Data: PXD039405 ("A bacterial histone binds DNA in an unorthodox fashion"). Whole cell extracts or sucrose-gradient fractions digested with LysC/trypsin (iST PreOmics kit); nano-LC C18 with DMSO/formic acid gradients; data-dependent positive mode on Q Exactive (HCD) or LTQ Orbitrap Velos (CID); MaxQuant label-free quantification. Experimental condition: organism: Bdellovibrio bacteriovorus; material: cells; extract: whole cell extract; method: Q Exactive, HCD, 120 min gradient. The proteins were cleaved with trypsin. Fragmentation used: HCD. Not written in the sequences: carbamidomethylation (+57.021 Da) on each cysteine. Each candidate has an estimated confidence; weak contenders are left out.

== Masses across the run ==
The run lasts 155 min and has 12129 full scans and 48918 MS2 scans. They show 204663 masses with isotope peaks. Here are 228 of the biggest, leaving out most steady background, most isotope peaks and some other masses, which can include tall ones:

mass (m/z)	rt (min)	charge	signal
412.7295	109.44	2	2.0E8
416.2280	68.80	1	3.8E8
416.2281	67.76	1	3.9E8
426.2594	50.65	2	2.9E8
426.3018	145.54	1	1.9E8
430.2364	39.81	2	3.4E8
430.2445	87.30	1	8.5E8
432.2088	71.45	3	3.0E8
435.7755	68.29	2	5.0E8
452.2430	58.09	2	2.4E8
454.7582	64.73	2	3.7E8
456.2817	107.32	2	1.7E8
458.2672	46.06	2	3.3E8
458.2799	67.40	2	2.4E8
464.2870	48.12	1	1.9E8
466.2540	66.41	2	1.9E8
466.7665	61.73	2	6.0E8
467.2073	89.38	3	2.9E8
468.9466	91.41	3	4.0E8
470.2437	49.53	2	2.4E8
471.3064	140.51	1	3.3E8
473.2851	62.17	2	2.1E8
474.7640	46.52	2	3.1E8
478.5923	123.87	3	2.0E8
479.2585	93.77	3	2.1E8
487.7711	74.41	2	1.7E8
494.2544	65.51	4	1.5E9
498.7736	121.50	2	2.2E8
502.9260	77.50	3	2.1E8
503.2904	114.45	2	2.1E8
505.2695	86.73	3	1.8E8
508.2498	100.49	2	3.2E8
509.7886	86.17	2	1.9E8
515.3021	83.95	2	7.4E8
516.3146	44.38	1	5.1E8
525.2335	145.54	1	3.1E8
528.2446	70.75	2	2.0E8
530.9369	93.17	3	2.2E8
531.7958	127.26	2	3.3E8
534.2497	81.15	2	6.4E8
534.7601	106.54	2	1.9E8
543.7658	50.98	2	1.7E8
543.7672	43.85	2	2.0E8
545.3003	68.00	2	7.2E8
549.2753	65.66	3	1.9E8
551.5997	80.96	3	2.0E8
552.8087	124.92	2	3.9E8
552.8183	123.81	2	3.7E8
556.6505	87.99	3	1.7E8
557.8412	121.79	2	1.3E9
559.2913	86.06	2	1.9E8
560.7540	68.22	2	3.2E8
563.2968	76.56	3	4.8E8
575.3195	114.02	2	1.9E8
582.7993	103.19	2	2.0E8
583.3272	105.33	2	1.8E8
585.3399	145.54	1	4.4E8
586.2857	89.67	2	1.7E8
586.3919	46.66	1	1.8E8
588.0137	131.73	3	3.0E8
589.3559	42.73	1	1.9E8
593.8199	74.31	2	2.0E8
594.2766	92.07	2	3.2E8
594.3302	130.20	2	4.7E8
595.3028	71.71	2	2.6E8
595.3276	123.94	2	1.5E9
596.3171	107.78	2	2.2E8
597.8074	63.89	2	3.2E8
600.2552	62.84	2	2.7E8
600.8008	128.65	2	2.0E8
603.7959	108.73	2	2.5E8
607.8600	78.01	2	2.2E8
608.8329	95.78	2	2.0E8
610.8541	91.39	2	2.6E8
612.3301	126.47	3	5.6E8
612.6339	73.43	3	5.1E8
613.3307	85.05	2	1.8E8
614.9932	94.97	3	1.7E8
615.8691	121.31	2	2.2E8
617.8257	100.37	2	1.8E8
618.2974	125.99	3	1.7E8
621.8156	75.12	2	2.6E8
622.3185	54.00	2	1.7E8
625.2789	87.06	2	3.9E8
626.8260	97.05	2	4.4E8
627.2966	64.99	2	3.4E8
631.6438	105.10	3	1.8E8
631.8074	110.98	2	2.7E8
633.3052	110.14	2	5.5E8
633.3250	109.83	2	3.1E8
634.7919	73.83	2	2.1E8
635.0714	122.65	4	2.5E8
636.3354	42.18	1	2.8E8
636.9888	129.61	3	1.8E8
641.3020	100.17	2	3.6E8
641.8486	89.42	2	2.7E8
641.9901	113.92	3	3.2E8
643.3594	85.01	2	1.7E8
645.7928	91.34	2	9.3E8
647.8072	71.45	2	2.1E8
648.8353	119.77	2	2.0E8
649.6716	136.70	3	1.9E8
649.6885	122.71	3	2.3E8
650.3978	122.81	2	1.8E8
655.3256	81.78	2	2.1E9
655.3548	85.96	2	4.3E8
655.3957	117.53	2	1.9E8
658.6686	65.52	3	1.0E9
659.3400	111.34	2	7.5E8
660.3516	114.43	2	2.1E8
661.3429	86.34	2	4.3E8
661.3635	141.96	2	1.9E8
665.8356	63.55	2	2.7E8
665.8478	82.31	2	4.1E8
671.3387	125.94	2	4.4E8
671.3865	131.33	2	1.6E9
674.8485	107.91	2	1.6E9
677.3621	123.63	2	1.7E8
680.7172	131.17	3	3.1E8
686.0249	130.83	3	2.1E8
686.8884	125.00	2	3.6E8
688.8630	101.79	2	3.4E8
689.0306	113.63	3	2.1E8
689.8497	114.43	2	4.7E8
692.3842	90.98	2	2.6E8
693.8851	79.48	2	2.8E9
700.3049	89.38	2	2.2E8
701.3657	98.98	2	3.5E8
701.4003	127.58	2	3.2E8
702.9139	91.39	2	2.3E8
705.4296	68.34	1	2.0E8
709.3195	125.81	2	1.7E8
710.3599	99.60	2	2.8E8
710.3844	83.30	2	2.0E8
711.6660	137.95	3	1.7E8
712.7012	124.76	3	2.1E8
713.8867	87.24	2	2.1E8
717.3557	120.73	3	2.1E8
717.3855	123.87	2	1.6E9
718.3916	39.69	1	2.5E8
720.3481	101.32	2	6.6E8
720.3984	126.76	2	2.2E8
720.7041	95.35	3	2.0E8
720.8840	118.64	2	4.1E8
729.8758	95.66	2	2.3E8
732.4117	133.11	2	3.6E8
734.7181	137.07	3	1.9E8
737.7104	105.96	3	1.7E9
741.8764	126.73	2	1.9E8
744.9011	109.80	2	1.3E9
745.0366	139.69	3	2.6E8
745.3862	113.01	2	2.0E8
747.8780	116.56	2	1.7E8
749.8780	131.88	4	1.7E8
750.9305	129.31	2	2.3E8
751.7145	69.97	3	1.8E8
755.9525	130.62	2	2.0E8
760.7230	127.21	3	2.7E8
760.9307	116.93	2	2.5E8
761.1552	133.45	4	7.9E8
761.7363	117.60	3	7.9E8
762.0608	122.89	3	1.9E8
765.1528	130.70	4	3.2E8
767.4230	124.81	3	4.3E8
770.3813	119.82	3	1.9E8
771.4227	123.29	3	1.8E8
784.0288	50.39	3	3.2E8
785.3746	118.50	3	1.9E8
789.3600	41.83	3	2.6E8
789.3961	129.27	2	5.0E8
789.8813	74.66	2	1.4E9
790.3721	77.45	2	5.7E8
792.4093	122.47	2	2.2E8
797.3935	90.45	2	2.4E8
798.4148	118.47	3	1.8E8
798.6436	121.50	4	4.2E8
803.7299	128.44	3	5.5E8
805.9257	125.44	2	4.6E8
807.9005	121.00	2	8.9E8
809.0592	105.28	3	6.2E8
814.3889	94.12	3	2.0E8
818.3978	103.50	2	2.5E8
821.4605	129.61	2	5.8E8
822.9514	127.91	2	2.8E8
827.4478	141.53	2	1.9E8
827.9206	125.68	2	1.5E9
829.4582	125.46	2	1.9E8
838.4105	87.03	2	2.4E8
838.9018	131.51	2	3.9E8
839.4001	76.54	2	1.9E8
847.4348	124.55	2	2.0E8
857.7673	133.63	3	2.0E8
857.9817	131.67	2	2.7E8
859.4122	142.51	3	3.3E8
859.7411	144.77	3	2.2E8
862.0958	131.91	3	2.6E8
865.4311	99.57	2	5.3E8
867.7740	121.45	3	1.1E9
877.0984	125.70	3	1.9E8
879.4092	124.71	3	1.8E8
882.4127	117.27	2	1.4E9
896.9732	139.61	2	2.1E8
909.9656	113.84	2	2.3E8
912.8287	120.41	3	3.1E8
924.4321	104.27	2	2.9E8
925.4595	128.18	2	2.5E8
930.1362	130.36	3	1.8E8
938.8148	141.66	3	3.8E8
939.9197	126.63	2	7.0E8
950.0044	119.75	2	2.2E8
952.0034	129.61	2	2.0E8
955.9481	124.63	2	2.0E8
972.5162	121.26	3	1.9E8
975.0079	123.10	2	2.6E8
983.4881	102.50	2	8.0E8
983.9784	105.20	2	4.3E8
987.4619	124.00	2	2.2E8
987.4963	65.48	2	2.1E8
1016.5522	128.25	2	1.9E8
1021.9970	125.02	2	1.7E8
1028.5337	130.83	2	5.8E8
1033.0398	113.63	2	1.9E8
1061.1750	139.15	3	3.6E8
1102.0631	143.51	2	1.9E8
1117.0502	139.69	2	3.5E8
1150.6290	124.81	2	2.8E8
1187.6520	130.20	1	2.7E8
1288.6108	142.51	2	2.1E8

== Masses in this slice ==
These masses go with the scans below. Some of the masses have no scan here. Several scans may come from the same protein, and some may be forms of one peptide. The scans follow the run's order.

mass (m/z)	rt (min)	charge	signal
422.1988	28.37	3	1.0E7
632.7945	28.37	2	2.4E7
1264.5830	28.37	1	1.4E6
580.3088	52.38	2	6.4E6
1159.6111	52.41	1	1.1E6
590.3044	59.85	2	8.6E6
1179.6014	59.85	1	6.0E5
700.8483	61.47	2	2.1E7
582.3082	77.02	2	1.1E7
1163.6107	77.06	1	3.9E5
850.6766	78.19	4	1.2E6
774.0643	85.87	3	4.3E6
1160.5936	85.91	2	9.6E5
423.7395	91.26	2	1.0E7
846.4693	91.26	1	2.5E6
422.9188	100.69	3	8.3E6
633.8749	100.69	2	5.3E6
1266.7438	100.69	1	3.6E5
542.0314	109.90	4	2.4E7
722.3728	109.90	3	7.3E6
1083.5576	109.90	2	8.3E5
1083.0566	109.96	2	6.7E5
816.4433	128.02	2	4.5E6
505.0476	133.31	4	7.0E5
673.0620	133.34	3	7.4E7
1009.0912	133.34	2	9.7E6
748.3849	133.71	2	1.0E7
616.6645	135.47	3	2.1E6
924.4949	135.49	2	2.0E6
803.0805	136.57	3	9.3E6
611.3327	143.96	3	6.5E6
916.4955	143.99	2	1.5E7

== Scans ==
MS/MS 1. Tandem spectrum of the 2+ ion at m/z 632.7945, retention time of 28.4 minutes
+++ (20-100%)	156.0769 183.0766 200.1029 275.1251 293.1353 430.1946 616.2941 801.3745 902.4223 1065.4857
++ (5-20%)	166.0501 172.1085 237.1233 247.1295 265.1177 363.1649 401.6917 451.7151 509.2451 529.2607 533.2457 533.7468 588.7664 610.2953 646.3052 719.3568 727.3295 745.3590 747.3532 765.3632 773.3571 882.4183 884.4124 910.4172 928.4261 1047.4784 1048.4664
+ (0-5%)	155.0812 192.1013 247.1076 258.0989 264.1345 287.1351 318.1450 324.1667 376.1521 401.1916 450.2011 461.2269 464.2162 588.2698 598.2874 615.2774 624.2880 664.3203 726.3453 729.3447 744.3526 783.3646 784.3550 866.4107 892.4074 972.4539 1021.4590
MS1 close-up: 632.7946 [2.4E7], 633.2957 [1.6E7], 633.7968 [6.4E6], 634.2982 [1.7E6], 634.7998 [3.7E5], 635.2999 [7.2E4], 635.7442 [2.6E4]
Top hit: AQYTGQSVHHH
How sure: 99%
From: Lon protease (lon, Q6MH16)
Fragment matches: 156.0769 y1, 293.1353 y2, 430.1946 y3, 529.2607 y4, 616.2941 y5, 744.3526 y6, 801.3745 y7, 401.1916 y7²⁺, 902.4223 y8, 451.7151 y8²⁺, 1065.4857 y9, 533.2457 y9²⁺, 200.1029 b2, 363.1649 b3, 464.2162 b4, 972.4539 b9, 275.1251 y2-H2O, 598.2874 y5-H2O, 726.3453 y6-H2O, 727.3295 y6-NH3, 783.3646 y7-H2O, 784.3550 y7-NH3, 884.4124 y8-H2O, 1047.4784 y9-H2O, 1048.4664 y9-NH3, 588.2698 y10-H2O²⁺, 588.7664 y10-NH3²⁺, 183.0766 b2-NH3, 172.1085 a2, 237.1233 internal-YT-CO, 247.1076 internal-YT-H2O, 265.1177 internal-YT, 287.1351 internal-TGQ, 324.1667 internal-SVH, 450.2011 internal-QYTG, 461.2269 internal-SVHH, 533.7468 y9²⁺+i

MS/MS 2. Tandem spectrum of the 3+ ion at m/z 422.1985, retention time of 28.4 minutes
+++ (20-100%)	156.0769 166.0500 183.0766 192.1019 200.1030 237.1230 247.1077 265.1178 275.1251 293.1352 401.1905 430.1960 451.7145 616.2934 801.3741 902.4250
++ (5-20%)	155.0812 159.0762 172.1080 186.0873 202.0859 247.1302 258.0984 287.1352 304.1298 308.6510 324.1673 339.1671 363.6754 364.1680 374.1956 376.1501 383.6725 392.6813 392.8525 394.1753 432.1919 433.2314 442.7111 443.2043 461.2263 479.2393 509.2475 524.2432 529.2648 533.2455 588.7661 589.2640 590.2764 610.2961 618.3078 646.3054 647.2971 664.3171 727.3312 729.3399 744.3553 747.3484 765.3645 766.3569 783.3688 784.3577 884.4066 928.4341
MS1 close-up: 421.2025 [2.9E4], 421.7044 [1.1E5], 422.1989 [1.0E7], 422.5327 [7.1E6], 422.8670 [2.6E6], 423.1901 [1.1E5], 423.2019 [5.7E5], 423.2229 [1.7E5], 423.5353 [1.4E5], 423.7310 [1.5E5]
Same neutral mass as scan 1, in a different charge state and at about the same time. Shared peaks include scan 1's y4, y5, y6, y7, y7²⁺, y8, y8²⁺ and y9²⁺.
Top hit: AQYTGQSVHHH
How sure: 99%
From: Lon protease (lon, Q6MH16)
Fragment matches: 156.0769 y1, 293.1352 y2, 430.1960 y3, 529.2648 y4, 616.2934 y5, 308.6510 y5²⁺, 744.3553 y6, 801.3741 y7, 401.1905 y7²⁺, 902.4250 y8, 451.7145 y8²⁺, 533.2455 y9²⁺, 200.1030 b2, 275.1251 y2-H2O, 727.3312 y6-NH3, 363.6754 y6-H2O²⁺, 364.1680 y6-NH3²⁺, 783.3688 y7-H2O, 392.6813 y7-NH3²⁺, 884.4066 y8-H2O, 442.7111 y8-H2O²⁺, 443.2043 y8-NH3²⁺, 524.2432 y9-H2O²⁺, 588.7661 y10-NH3²⁺, 183.0766 b2-NH3, 172.1080 a2, 159.0762 internal-TG, 186.0873 internal-GQ, 237.1230 internal-YT-CO, 247.1077 internal-YT-H2O, 265.1178 internal-YT, 287.1352 internal-TGQ, 324.1673 internal-SVH, 374.1956 internal-VHH, 461.2263 internal-SVHH, 589.2640 y10-NH3²⁺+i

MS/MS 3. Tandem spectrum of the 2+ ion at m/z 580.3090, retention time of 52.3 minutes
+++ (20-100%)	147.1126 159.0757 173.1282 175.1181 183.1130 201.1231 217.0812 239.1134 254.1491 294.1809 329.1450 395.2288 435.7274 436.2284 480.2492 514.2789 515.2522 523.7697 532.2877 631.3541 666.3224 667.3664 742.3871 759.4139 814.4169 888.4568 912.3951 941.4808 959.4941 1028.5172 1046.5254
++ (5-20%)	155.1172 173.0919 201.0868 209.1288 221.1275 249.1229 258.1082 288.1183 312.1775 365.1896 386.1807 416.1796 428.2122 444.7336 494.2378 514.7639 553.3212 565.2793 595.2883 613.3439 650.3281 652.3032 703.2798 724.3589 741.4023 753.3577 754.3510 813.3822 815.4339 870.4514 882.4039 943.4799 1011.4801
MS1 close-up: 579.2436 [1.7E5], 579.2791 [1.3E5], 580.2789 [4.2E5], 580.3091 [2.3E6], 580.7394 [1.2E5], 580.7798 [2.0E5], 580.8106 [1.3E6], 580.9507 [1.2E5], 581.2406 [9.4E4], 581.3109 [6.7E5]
Top hit: LSAEQVHTFK
How sure: 99%
From: Transcriptional regulator (Bd3830, Q6MGU1)
Fragment matches: 147.1126 y1, 294.1809 y2, 395.2288 y3, 532.2877 y4, 631.3541 y5, 759.4139 y6, 888.4568 y7, 444.7336 y7²⁺, 959.4941 y8, 480.2492 y8²⁺, 1046.5254 y9, 523.7697 y9²⁺, 201.1231 b2, 514.2789 y4-H2O, 613.3439 y5-H2O, 741.4023 y6-H2O, 742.3871 y6-NH3, 870.4514 y7-H2O, 435.7274 y7-H2O²⁺, 941.4808 y8-H2O, 1028.5172 y9-H2O, 514.7639 y9-H2O²⁺, 183.1130 b2-H2O, 254.1491 b3-H2O, 173.1282 a2, 159.0757 internal-SA, 173.0919 internal-AE-CO, 201.0868 internal-AE, 221.1275 internal-TF-CO, 239.1134 internal-HT, 249.1229 internal-TF, 258.1082 internal-EQ, 288.1183 internal-SAE, 329.1450 internal-AEQ, 386.1807 internal-HTF, 416.1796 internal-SAEQ, 428.2122 internal-AEQV, 494.2378 internal-EQVH, 436.2284 y7-H2O²⁺+i

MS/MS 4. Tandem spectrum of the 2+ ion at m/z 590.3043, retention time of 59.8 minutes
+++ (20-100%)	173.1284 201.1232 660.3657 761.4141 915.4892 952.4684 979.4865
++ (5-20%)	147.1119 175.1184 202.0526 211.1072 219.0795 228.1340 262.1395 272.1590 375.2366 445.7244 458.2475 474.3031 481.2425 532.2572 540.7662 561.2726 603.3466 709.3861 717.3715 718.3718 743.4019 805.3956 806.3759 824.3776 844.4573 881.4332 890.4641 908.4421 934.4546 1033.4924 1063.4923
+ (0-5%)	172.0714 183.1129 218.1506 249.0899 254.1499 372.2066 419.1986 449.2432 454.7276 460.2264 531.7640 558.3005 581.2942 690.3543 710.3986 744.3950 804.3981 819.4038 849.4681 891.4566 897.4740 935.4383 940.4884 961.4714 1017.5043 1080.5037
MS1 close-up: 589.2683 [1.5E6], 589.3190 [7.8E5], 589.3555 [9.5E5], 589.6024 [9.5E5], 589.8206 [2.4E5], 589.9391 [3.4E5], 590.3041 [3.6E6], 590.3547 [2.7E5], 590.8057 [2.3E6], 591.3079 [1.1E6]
Top hit: TVAM(+15.99)TGEVSLR
How sure: 99%
From: Lon protease (lon, Q6MH16)
Fragment matches: 175.1184 y1, 375.2366 y3, 474.3031 y4, 603.3466 y5, 660.3657 y6, 761.4141 y7, 908.4421 y8, 454.7276 y8²⁺, 979.4865 y9, 201.1232 b2, 272.1590 b3, 419.1986 b4, 743.4019 y7-H2O, 744.3950 y7-NH3, 372.2066 y7-H2O²⁺, 445.7244 y8-H2O²⁺, 915.4892 y9-CH4SO, 961.4714 y9-H2O, 481.2425 y9-H2O²⁺, 183.1129 b2-H2O, 254.1499 b3-H2O, 173.1284 a2, 581.2942 precursor-H2O²⁺, 219.0795 internal-AM(+15.99), 249.0899 internal-M(+15.99)T

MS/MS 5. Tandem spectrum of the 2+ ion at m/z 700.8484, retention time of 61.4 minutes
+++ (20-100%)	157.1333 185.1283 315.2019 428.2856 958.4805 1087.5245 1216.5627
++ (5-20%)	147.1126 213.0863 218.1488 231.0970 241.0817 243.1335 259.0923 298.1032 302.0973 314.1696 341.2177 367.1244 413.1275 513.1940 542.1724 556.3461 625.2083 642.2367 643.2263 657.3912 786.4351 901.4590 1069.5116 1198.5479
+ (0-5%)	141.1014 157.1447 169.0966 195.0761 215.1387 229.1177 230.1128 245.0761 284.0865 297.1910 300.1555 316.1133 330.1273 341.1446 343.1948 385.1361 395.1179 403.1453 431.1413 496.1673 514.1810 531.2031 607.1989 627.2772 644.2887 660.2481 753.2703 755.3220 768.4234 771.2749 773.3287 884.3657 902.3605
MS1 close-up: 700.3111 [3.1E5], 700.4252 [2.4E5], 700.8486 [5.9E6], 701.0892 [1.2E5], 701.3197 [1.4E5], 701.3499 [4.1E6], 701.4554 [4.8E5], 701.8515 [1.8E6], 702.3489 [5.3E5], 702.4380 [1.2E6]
Top hit: AIEEGDETQLPAK
How sure: 99%
From: Transcriptional regulator (Bd3830, Q6MGU1)
Fragment matches: 147.1126 y1, 218.1488 y2, 315.2019 y3, 428.2856 y4, 556.3461 y5, 657.3912 y6, 786.4351 y7, 901.4590 y8, 958.4805 y9, 1087.5245 y10, 1216.5627 y11, 185.1283 b2, 314.1696 b3, 297.1910 y3-H2O, 768.4234 y7-H2O, 1069.5116 y10-H2O, 1198.5479 y11-H2O, 157.1333 a2, 141.1014 internal-PA-CO, 169.0966 internal-PA, 213.0863 internal-ET-H2O, 215.1387 internal-IE-CO, 230.1128 internal-TQ, 231.0970 internal-ET, 241.0817 internal-EE-H2O, 243.1335 internal-IE, 245.0761 internal-DE, 259.0923 internal-EE, 284.0865 internal-EGD-H2O, 298.1032 internal-EEG-H2O, 302.0973 internal-EGD, 316.1133 internal-EEG, 343.1948 internal-TQL, 403.1453 internal-GDET, 431.1413 internal-EEGD

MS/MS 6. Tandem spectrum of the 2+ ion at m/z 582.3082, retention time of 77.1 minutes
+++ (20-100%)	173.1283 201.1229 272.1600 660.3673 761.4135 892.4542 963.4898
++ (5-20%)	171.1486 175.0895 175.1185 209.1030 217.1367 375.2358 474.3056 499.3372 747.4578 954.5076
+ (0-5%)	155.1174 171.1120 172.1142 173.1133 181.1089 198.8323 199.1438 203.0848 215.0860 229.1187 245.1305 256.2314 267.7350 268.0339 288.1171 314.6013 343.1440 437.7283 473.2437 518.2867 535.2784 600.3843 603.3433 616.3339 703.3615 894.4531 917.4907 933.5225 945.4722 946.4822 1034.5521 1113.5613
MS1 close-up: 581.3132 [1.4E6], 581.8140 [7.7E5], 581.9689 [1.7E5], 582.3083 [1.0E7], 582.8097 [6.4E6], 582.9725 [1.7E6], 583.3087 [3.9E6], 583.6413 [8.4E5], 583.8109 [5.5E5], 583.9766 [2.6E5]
Relative to scan 4, the neutral mass is about 15.99 Da lighter. Recurring here: scan 4's b2, b3, y1, y3, y4, y5, y6 and y7. Moved by the same mass: scan 4's y8 to 892.4542, y9 to 963.4898.
Top hit: TVAMTGEVSLR
How sure: 99%
From: Lon protease (lon, Q6MH16)
Fragment matches: 175.1185 y1, 375.2358 y3, 474.3056 y4, 603.3433 y5, 660.3673 y6, 761.4135 y7, 892.4542 y8, 963.4898 y9, 201.1229 b2, 272.1600 b3, 437.7283 y8-H2O²⁺, 945.4722 y9-H2O, 473.2437 y9-H2O²⁺, 173.1283 a2, 171.1120 internal-VA, 175.0895 internal-AM-CO, 203.0848 internal-AM, 229.1187 internal-EV, 288.1171 internal-TGE

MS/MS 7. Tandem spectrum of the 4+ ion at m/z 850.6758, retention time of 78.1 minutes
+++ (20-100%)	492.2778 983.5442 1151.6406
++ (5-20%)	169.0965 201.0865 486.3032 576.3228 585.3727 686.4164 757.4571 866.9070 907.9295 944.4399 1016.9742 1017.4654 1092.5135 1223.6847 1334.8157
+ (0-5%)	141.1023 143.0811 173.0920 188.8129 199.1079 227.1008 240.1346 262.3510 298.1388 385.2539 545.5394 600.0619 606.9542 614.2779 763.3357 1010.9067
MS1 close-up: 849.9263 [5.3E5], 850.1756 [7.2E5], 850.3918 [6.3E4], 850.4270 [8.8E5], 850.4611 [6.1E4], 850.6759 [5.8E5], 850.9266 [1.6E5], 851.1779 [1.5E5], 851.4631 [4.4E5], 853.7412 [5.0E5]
Top hit: AAGTTTESETKPAGAATEGTAEAAAPAPEATVTPIR as its M+3 isotope
How sure: 90%
From: Transcriptional regulator (Bd3830, Q6MGU1)
Fragment matches: 385.2539 y3, 486.3032 y4, 585.3727 y5, 686.4164 y6, 757.4571 y7, 983.5442 y9, 492.2778 y9²⁺, 1151.6406 y11, 576.3228 y11²⁺, 143.0811 b2, 1016.9742 b22²⁺, 614.2779 b7-H2O, 907.9295 b20-H2O²⁺, 141.1023 internal-PA-CO, 169.0965 internal-PA, 173.0920 internal-AT, 199.1079 internal-TP, 201.0865 internal-AE, 227.1008 internal-PE, 240.1346 internal-AAP, 298.1388 internal-APE

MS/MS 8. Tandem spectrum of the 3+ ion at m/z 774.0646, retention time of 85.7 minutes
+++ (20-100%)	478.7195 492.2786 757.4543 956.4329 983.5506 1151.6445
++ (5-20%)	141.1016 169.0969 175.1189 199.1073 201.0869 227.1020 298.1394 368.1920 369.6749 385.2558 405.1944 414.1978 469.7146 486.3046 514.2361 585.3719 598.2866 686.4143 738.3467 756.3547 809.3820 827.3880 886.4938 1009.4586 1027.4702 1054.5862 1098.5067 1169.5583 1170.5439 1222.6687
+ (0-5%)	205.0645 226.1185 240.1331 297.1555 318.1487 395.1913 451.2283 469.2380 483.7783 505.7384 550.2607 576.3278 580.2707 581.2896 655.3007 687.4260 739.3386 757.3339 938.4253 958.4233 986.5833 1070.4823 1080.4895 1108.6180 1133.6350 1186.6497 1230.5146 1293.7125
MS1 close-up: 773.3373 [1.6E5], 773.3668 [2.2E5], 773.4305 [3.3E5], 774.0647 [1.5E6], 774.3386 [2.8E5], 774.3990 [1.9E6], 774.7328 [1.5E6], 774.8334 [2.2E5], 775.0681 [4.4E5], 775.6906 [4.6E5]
Top hit: PAGAATEGTAEAAAPAPEATVTPIR
How sure: 99%
From: Transcriptional regulator (Bd3830, Q6MGU1)
Fragment matches: 175.1189 y1, 385.2558 y3, 486.3046 y4, 585.3719 y5, 686.4143 y6, 757.4543 y7, 886.4938 y8, 983.5506 y9, 492.2786 y9²⁺, 1054.5862 y10, 1151.6445 y11, 576.3278 y11²⁺, 1222.6687 y12, 1293.7125 y13, 169.0969 b2, 226.1185 b3, 297.1555 b4, 368.1920 b5, 469.2380 b6, 598.2866 b7, 655.3007 b8, 756.3547 b9, 827.3880 b10, 956.4329 b11, 1027.4702 b12, 1098.5067 b13, 1169.5583 b14, 1133.6350 y11-H2O, 451.2283 b6-H2O, 580.2707 b7-H2O, 738.3467 b9-H2O, 809.3820 b10-H2O, 938.4253 b11-H2O, 1009.4586 b12-H2O, 1080.4895 b13-H2O, 141.1016 a2, 199.1073 internal-TP, 201.0869 internal-AE, 227.1020 internal-PE, 240.1331 internal-AAP, 298.1394 internal-APE, 395.1913 internal-PAPE

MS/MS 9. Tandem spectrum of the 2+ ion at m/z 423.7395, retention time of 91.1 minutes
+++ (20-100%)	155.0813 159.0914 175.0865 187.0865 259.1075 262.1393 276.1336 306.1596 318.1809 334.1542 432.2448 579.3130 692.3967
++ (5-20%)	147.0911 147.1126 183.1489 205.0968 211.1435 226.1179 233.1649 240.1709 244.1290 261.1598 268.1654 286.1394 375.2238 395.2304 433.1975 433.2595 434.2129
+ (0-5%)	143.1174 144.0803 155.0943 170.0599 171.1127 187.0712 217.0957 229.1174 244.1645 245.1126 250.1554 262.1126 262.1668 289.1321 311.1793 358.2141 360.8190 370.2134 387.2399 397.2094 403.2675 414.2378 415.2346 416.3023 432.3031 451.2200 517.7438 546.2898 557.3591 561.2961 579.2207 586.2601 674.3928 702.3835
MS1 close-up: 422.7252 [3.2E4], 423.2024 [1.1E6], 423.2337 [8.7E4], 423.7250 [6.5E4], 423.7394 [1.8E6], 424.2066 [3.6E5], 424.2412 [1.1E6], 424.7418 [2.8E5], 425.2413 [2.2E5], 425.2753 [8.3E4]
Top hit: GPLFGLDK
How sure: 99%
From: Lon protease (lon, Q6MH16)
Fragment matches: 147.1126 y1, 262.1393 y2, 375.2238 y3, 432.2448 y4, 579.3130 y5, 692.3967 y6, 395.2304 y7²⁺, 155.0813 b2, 268.1654 b3, 415.2346 b4, 244.1290 y2-H2O, 245.1126 y2-NH3, 414.2378 y4-H2O, 674.3928 y6-H2O, 250.1554 b3-H2O, 240.1709 a3, 387.2399 a4, 143.1174 internal-GL-CO, 171.1127 internal-GL, 183.1489 internal-PL-CO, 205.0968 internal-FG, 211.1435 internal-PL, 229.1174 internal-LD, 233.1649 internal-LF-CO, 261.1598 internal-LF, 286.1394 internal-GLD, 318.1809 internal-LFG, 358.2141 internal-PLF

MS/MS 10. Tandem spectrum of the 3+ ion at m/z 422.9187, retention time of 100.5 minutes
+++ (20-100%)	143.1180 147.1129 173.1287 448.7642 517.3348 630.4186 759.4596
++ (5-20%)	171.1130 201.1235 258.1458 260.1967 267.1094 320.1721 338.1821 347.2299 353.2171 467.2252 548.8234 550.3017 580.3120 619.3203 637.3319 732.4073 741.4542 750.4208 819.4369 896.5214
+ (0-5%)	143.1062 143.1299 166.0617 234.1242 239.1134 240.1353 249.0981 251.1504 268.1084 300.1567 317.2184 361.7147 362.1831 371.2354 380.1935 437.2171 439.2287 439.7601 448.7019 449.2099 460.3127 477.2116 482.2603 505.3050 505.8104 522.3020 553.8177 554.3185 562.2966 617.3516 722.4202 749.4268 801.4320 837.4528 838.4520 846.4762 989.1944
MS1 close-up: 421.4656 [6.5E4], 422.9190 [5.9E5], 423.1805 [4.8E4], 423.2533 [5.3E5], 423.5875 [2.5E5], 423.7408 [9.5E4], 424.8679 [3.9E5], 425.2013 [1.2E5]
Top hit: GLSLHEIGLSLK
How sure: 99%
From: Transcriptional regulator (Bd3830, Q6MGU1)
Fragment matches: 147.1129 y1, 260.1967 y2, 347.2299 y3, 460.3127 y4, 517.3348 y5, 630.4186 y6, 759.4596 y7, 896.5214 y8, 448.7642 y8²⁺, 505.3050 y9²⁺, 548.8234 y10²⁺, 171.1130 b2, 258.1458 b3, 637.3319 b6, 750.4208 b7, 741.4542 y7-H2O, 439.7601 y8-H2O²⁺, 240.1353 b3-H2O, 353.2171 b4-H2O, 619.3203 b6-H2O, 732.4073 b7-H2O, 143.1180 a2, 722.4202 a7, 173.1287 internal-LS-CO, 201.1235 internal-LS, 239.1134 internal-HE-CO, 249.0981 internal-HE-H2O, 251.1504 internal-LH, 267.1094 internal-HE, 300.1567 internal-EIG, 320.1721 internal-SLH-H2O, 338.1821 internal-SLH, 362.1831 internal-LHE-H2O, 380.1935 internal-LHE, 437.2171 internal-HEIG, 467.2252 internal-SLHE

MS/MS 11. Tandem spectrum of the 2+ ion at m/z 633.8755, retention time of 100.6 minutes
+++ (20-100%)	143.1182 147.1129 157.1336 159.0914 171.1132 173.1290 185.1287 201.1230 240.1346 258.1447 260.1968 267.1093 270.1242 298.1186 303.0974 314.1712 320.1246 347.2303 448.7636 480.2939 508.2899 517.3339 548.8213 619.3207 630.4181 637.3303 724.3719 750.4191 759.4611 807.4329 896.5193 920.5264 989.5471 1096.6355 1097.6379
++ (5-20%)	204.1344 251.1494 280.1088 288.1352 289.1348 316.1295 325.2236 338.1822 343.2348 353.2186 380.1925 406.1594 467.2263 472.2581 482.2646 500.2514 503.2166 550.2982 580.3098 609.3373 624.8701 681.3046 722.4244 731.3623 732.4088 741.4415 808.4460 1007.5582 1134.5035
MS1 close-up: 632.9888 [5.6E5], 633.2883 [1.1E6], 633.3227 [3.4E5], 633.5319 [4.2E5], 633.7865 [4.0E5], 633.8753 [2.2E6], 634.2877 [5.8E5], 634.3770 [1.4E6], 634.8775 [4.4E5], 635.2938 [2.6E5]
The same neutral mass as scan 10, in a different charge state and at about the same time. Shared peaks include that scan's y2, y3, y5, y6, y7, y8, y8²⁺ and y10²⁺.
Top hit: GLSLHEIGLSLK
How sure: 99%
From: Transcriptional regulator (Bd3830, Q6MGU1)
Fragment matches: 147.1129 y1, 260.1968 y2, 347.2303 y3, 517.3339 y5, 630.4181 y6, 759.4611 y7, 896.5193 y8, 448.7636 y8²⁺, 1096.6355 y10, 548.8213 y10²⁺, 171.1132 b2, 258.1447 b3, 508.2899 b5, 637.3303 b6, 750.4191 b7, 807.4329 b8, 920.5264 b9, 1007.5582 b10, 240.1346 b3-H2O, 353.2186 b4-H2O, 619.3207 b6-H2O, 732.4088 b7-H2O, 989.5471 b10-H2O, 143.1182 a2, 480.2939 a5, 609.3373 a6, 722.4244 a7, 624.8701 precursor-H2O²⁺, 173.1290 internal-LS-CO, 201.1230 internal-LS, 251.1494 internal-LH, 267.1093 internal-HE, 338.1822 internal-SLH, 380.1925 internal-LHE, 467.2263 internal-SLHE, 1097.6379 y10+i

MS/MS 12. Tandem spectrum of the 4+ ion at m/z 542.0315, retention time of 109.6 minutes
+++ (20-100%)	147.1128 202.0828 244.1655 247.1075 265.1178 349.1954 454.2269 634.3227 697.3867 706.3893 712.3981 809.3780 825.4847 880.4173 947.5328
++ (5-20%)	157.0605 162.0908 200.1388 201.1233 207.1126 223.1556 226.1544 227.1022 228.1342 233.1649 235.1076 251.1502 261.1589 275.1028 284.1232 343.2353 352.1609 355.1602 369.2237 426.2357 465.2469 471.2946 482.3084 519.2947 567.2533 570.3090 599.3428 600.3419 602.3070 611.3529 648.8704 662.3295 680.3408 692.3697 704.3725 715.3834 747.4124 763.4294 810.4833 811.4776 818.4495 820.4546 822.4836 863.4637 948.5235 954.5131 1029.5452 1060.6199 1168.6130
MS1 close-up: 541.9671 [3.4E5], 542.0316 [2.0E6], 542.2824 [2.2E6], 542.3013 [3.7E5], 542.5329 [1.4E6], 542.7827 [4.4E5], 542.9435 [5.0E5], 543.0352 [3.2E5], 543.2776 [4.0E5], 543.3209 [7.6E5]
Top hit: EYFSNIDVHIHLPEGAVPK
How sure: 99%
From: Lon protease (lon, Q6MH16)
Fragment matches: 147.1128 y1, 244.1655 y2, 343.2353 y3, 471.2946 y5, 600.3419 y6, 697.3867 y7, 349.1954 y7²⁺, 810.4833 y8, 947.5328 y9, 1060.6199 y10, 599.3428 y11²⁺, 648.8704 y12²⁺, 706.3893 y13²⁺, 863.4637 y16²⁺, 226.1544 y2-H2O, 275.1028 b2-H2O, 265.1178 a2, 228.1342 internal-GAV, 284.1232 internal-PEG, 352.1609 internal-DVH, 355.1602 internal-PEGA, 454.2269 internal-PEGAV, 465.2469 internal-IDVH

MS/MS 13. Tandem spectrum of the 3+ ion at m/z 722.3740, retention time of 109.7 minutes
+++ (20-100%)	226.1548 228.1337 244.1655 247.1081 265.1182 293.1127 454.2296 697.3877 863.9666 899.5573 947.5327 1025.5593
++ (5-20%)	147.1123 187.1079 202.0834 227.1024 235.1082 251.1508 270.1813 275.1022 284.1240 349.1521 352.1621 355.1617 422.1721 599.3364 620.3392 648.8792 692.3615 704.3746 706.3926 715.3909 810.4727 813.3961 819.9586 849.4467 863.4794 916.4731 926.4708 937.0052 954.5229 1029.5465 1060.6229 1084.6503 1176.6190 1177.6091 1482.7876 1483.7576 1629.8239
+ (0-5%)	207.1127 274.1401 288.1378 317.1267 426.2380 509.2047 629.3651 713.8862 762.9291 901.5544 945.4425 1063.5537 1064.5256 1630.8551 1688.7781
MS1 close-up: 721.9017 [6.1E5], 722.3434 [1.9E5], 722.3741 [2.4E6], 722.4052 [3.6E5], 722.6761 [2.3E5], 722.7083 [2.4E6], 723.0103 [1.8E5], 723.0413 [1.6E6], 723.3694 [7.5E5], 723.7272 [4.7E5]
The same neutral mass as scan 12, at another charge and at about the same time. Shared peaks include scan 12's y7, y8, y9, y10, y11²⁺, y12²⁺, y13²⁺ and y16²⁺.
Top hit: EYFSNIDVHIHLPEGAVPK
How sure: 99%
From: Lon protease (lon, Q6MH16)
Fragment matches: 147.1123 y1, 244.1655 y2, 697.3877 y7, 810.4727 y8, 947.5327 y9, 1060.6229 y10, 599.3364 y11²⁺, 648.8792 y12²⁺, 706.3926 y13²⁺, 762.9291 y14²⁺, 819.9586 y15²⁺, 863.4794 y16²⁺, 937.0052 y17²⁺, 293.1127 b2, 226.1548 y2-H2O, 275.1022 b2-H2O, 422.1721 b3-H2O, 509.2047 b4-H2O, 265.1182 a2, 202.0834 internal-SN, 207.1127 internal-FS-CO, 227.1024 internal-PE, 228.1337 internal-NI, 235.1082 internal-FS, 251.1508 internal-HI, 284.1240 internal-PEG, 349.1521 internal-FSN, 352.1621 internal-DVH, 355.1617 internal-PEGA, 454.2296 internal-PEGAV

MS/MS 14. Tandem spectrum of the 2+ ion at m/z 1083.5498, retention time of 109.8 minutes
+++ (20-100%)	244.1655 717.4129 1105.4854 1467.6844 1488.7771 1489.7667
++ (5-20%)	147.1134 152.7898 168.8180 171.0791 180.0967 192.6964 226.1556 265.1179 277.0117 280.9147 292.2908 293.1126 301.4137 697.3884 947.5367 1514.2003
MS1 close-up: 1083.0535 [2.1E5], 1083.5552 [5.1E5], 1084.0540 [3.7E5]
Relative to scan 13, the neutral mass is about 0.98 Da heavier. The peaks in common include that scan's b2, y1, y2, y7 and y9.
Top hit: EYFSN(+0.98)IDVHIHLPEGAVPK
How sure: 70%
Other contenders: EYFSNIDVHIHLPEGAVPK as its M+1 isotope - 20%
From: Lon protease (lon, Q6MH16)
Fragment matches, assuming the first: 147.1134 y1, 244.1655 y2, 697.3884 y7, 947.5367 y9, 293.1126 b2, 226.1556 y2-H2O, 265.1179 a2

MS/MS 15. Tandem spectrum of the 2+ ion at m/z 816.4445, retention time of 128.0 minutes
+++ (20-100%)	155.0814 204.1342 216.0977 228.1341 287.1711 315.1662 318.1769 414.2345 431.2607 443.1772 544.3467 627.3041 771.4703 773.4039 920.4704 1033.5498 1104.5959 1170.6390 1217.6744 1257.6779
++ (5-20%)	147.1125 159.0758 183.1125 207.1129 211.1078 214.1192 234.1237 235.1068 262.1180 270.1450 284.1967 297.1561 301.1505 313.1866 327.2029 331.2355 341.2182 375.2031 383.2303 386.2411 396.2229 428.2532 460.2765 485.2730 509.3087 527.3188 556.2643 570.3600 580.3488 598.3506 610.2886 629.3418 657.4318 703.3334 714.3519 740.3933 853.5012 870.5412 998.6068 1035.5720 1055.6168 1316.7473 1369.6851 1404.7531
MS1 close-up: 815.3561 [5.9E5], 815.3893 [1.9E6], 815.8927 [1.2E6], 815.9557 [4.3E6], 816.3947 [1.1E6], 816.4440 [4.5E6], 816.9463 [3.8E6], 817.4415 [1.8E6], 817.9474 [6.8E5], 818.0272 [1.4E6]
Top hit: INFSN(+0.98)GGAVNLILNGK
How sure: 99%
From: Transcriptional regulator (Bd3830, Q6MGU1)
Fragment matches: 147.1125 y1, 204.1342 y2, 318.1769 y3, 431.2607 y4, 544.3467 y5, 657.4318 y6, 771.4703 y7, 870.5412 y8, 998.6068 y10, 1055.6168 y11, 1170.6390 y12, 1257.6779 y13, 629.3418 y13²⁺, 1404.7531 y14, 228.1341 b2, 375.2031 b3, 301.1505 y3-NH3, 414.2345 y4-NH3, 527.3188 y5-NH3, 211.1078 b2-NH3, 327.2029 internal-VNL, 341.2182 internal-NLI

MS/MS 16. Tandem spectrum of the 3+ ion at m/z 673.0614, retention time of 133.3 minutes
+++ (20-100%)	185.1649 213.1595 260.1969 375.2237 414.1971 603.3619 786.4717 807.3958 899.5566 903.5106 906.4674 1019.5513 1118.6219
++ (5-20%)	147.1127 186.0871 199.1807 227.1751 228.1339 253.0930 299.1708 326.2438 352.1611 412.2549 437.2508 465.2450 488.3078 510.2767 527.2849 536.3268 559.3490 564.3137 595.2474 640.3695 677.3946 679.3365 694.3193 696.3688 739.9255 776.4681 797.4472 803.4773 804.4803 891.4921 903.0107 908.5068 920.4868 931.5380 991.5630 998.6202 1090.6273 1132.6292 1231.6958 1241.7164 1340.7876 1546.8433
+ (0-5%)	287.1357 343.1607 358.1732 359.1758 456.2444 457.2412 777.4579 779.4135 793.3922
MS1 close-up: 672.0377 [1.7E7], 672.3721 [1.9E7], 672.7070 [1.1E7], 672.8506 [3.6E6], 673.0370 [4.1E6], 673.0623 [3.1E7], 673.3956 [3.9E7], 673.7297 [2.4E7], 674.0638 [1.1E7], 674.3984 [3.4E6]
Top hit: VILVDHVDQVLINALDIK
How sure: 99%
From: Lon protease (lon, Q6MH16)
Fragment matches: 147.1127 y1, 260.1969 y2, 375.2237 y3, 488.3078 y4, 559.3490 y5, 786.4717 y7, 899.5566 y8, 998.6202 y9, 1241.7164 y11, 1340.7876 y12, 903.0107 y16²⁺, 213.1595 b2, 326.2438 b3, 677.3946 b6, 776.4681 b7, 891.4921 b8, 1019.5513 b9, 510.2767 b9²⁺, 1118.6219 b10, 1231.6958 b11, 185.1649 a2, 991.5630 a9, 1090.6273 a10, 186.0871 internal-NA, 199.1807 internal-IL-CO, 227.1751 internal-IL, 228.1339 internal-QV, 253.0930 internal-DH, 299.1708 internal-INA, 343.1607 internal-VDQ, 352.1611 internal-VDH, 412.2549 internal-LINA, 414.1971 internal-NALD, 456.2444 internal-DQVL, 465.2450 internal-LVDH, 903.5106 y16²⁺+i

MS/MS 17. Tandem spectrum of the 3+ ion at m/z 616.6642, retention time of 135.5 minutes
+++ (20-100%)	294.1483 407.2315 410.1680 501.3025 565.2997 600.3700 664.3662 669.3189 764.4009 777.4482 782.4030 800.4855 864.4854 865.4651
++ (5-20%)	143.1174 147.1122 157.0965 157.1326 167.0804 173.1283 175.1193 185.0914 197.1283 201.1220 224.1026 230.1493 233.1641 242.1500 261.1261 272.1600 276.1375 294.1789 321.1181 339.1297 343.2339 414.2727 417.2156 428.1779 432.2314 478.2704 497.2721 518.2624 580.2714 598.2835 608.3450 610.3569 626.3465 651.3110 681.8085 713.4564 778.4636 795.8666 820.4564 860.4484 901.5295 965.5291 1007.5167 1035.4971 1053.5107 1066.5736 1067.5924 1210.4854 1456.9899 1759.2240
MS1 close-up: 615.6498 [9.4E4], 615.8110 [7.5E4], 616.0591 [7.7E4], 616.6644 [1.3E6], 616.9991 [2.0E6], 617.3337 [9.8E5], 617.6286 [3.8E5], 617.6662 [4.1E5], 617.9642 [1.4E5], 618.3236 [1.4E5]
Top hit: DGPSAGIALTTSIVSAIM(+15.99)K
How sure: 99%
From: Lon protease (lon, Q6MH16)
Fragment matches: 147.1122 y1, 294.1483 y2, 407.2315 y3, 478.2704 y4, 565.2997 y5, 664.3662 y6, 777.4482 y7, 864.4854 y8, 965.5291 y9, 1066.5736 y10, 428.1779 b5, 598.2835 b7, 669.3189 b8, 782.4030 b9, 230.1493 y2-CH4SO, 276.1375 y2-H2O, 343.2339 y3-CH4SO, 414.2727 y4-CH4SO, 501.3025 y5-CH4SO, 600.3700 y6-CH4SO, 713.4564 y7-CH4SO, 800.4855 y8-CH4SO, 901.5295 y9-CH4SO, 339.1297 b4-H2O, 410.1680 b5-H2O, 580.2714 b7-H2O, 651.3110 b8-H2O, 764.4009 b9-H2O, 1053.5107 b12-H2O, 157.0965 internal-PS-CO, 167.0804 internal-PS-H2O, 173.1283 internal-SI-CO, 185.0914 internal-PS, 201.1220 internal-SI, 242.1500 internal-AGI, 261.1261 internal-IM(+15.99), 272.1600 internal-SAI, 497.2721 internal-PSAGIA

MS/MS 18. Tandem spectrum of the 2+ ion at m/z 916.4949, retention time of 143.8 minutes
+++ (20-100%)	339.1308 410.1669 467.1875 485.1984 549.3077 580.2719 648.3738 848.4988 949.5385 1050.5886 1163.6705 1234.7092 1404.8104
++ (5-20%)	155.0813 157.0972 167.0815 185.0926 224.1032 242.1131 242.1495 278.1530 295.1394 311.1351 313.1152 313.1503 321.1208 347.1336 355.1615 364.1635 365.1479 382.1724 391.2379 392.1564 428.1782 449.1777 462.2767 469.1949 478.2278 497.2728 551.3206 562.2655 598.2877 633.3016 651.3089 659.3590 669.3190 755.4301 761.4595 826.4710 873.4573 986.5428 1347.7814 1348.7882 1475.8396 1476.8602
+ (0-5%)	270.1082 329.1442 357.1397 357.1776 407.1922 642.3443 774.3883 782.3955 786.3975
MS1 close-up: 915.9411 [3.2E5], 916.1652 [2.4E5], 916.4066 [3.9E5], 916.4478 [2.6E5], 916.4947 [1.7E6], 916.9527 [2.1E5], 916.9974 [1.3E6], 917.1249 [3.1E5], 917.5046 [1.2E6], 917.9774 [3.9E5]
Relative to scan 17, this peptide measures about 16.00 Da lighter. Recurring here: that scan's b5, b7, b8 and b9. Moved by the same mass: scan 17's y2 to 278.1530, y3 to 391.2379, y4 to 462.2767, y5 to 549.3077, y6 to 648.3738.
Top hit: DGPSAGIALTTSIVSAIMK
How sure: 99%
From: Lon protease (lon, Q6MH16)
Fragment matches: 278.1530 y2, 391.2379 y3, 462.2767 y4, 549.3077 y5, 648.3738 y6, 761.4595 y7, 848.4988 y8, 949.5385 y9, 1050.5886 y10, 1163.6705 y11, 1234.7092 y12, 1347.7814 y13, 1404.8104 y14, 1475.8396 y15, 270.1082 b3, 357.1397 b4, 428.1782 b5, 485.1984 b6, 598.2877 b7, 669.3190 b8, 782.3955 b9, 339.1308 b4-H2O, 410.1669 b5-H2O, 467.1875 b6-H2O, 580.2719 b7-H2O, 651.3089 b8-H2O, 242.1131 a3, 329.1442 a4, 155.0813 internal-GP, 157.0972 internal-PS-CO, 167.0815 internal-PS-H2O, 185.0926 internal-PS, 242.1495 internal-AGI, 313.1503 internal-GPSA, 497.2728 internal-PSAGIA, 1348.7882 y13+i

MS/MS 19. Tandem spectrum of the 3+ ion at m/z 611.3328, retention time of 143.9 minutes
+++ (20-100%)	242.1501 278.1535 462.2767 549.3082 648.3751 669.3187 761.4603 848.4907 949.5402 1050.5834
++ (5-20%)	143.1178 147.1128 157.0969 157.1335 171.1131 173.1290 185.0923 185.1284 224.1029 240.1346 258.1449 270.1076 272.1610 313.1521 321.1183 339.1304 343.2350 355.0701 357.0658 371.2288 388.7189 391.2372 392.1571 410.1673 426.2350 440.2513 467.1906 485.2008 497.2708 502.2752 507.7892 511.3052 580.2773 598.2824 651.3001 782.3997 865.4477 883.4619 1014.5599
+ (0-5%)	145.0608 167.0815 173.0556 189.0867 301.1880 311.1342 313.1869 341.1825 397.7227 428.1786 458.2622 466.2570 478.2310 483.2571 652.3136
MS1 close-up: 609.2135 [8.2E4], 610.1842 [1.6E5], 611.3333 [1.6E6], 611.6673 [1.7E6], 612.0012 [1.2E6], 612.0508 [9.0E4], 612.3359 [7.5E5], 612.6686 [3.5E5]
The same neutral mass as scan 18, in a different charge state and at about the same time. The peaks in common include that scan's y3, y4, y5, y6, y7, y8, y9 and y10.
Top hit: DGPSAGIALTTSIVSAIMK
How sure: 99%
From: Lon protease (lon, Q6MH16)
Fragment matches: 147.1128 y1, 278.1535 y2, 391.2372 y3, 462.2767 y4, 549.3082 y5, 648.3751 y6, 761.4603 y7, 848.4907 y8, 949.5402 y9, 1050.5834 y10, 173.0556 b2, 270.1076 b3, 428.1786 b5, 485.2008 b6, 598.2824 b7, 669.3187 b8, 782.3997 b9, 883.4619 b10, 339.1304 b4-H2O, 410.1673 b5-H2O, 467.1906 b6-H2O, 580.2773 b7-H2O, 865.4477 b10-H2O, 145.0608 a2, 143.1178 internal-GI-CO, 157.0969 internal-PS-CO, 157.1335 internal-IA-CO, 167.0815 internal-PS-H2O, 171.1131 internal-GI, 185.0923 internal-PS, 185.1284 internal-IA, 189.0867 internal-TS, 240.1346 internal-VSA-H2O, 242.1501 internal-AGI, 258.1449 internal-VSA, 272.1610 internal-SAI, 313.1521 internal-GPSA, 313.1869 internal-AGIA, 371.2288 internal-IVSA, 426.2350 internal-PSAGI, 497.2708 internal-PSAGIA

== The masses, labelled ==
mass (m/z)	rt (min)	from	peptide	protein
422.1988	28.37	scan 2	AQYTGQSVHHH	lon
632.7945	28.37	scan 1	AQYTGQSVHHH	lon
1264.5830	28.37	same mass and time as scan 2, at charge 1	AQYTGQSVHHH	lon
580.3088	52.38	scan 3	LSAEQVHTFK	Transcriptional regulator (Q6MGU1)
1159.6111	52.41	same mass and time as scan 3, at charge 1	LSAEQVHTFK	Transcriptional regulator (Q6MGU1)
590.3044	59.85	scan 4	TVAM(+15.99)TGEVSLR	lon
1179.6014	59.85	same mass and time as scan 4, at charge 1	TVAM(+15.99)TGEVSLR	lon
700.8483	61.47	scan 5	AIEEGDETQLPAK	Transcriptional regulator (Q6MGU1)
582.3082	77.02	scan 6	TVAMTGEVSLR	lon
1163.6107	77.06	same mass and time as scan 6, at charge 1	TVAMTGEVSLR	lon
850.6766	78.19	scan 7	AAGTTTESETKPAGAATEGTAEAAAPAPEATVTPIR as its M+3 isotope	Transcriptional regulator (Q6MGU1)
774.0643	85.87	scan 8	PAGAATEGTAEAAAPAPEATVTPIR	Transcriptional regulator (Q6MGU1)
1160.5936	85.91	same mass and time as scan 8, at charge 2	PAGAATEGTAEAAAPAPEATVTPIR	Transcriptional regulator (Q6MGU1)
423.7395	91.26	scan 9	GPLFGLDK	lon
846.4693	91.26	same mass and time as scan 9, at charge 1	GPLFGLDK	lon
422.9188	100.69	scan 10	GLSLHEIGLSLK	Transcriptional regulator (Q6MGU1)
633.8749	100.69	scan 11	GLSLHEIGLSLK	Transcriptional regulator (Q6MGU1)
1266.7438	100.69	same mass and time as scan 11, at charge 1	GLSLHEIGLSLK	Transcriptional regulator (Q6MGU1)
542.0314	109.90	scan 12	EYFSNIDVHIHLPEGAVPK	lon
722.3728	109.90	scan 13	EYFSNIDVHIHLPEGAVPK	lon
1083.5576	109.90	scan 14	EYFSN(+0.98)IDVHIHLPEGAVPK (uncertain)	lon
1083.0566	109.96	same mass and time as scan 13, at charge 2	EYFSNIDVHIHLPEGAVPK	lon
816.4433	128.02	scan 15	INFSN(+0.98)GGAVNLILNGK	Transcriptional regulator (Q6MGU1)
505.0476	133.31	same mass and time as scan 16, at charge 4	VILVDHVDQVLINALDIK	lon
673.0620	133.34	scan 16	VILVDHVDQVLINALDIK	lon
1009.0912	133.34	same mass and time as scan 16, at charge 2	VILVDHVDQVLINALDIK	lon
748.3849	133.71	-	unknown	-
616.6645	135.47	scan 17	DGPSAGIALTTSIVSAIM(+15.99)K	lon
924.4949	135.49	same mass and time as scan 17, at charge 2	DGPSAGIALTTSIVSAIM(+15.99)K	lon
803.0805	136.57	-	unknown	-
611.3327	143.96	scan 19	DGPSAGIALTTSIVSAIMK	lon
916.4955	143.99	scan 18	DGPSAGIALTTSIVSAIMK	lon

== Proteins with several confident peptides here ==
- Scans 1, 2, 4, 6, 9, 12, 13, 14, 16, 17, 18 and 19: 6 peptides of Lon protease (lon, Q6MH16). These scans cover residues 678-723, 729-739, 786-803 and 821-831 of its 831 residues.
- Scans 3, 5, 7, 8, 10, 11 and 15: 6 peptides of Transcriptional regulator (Bd3830, Q6MGU1). These scans cover residues 16-27, 35-47, 93-128, 327-336 and 343-358 of its 374 residues.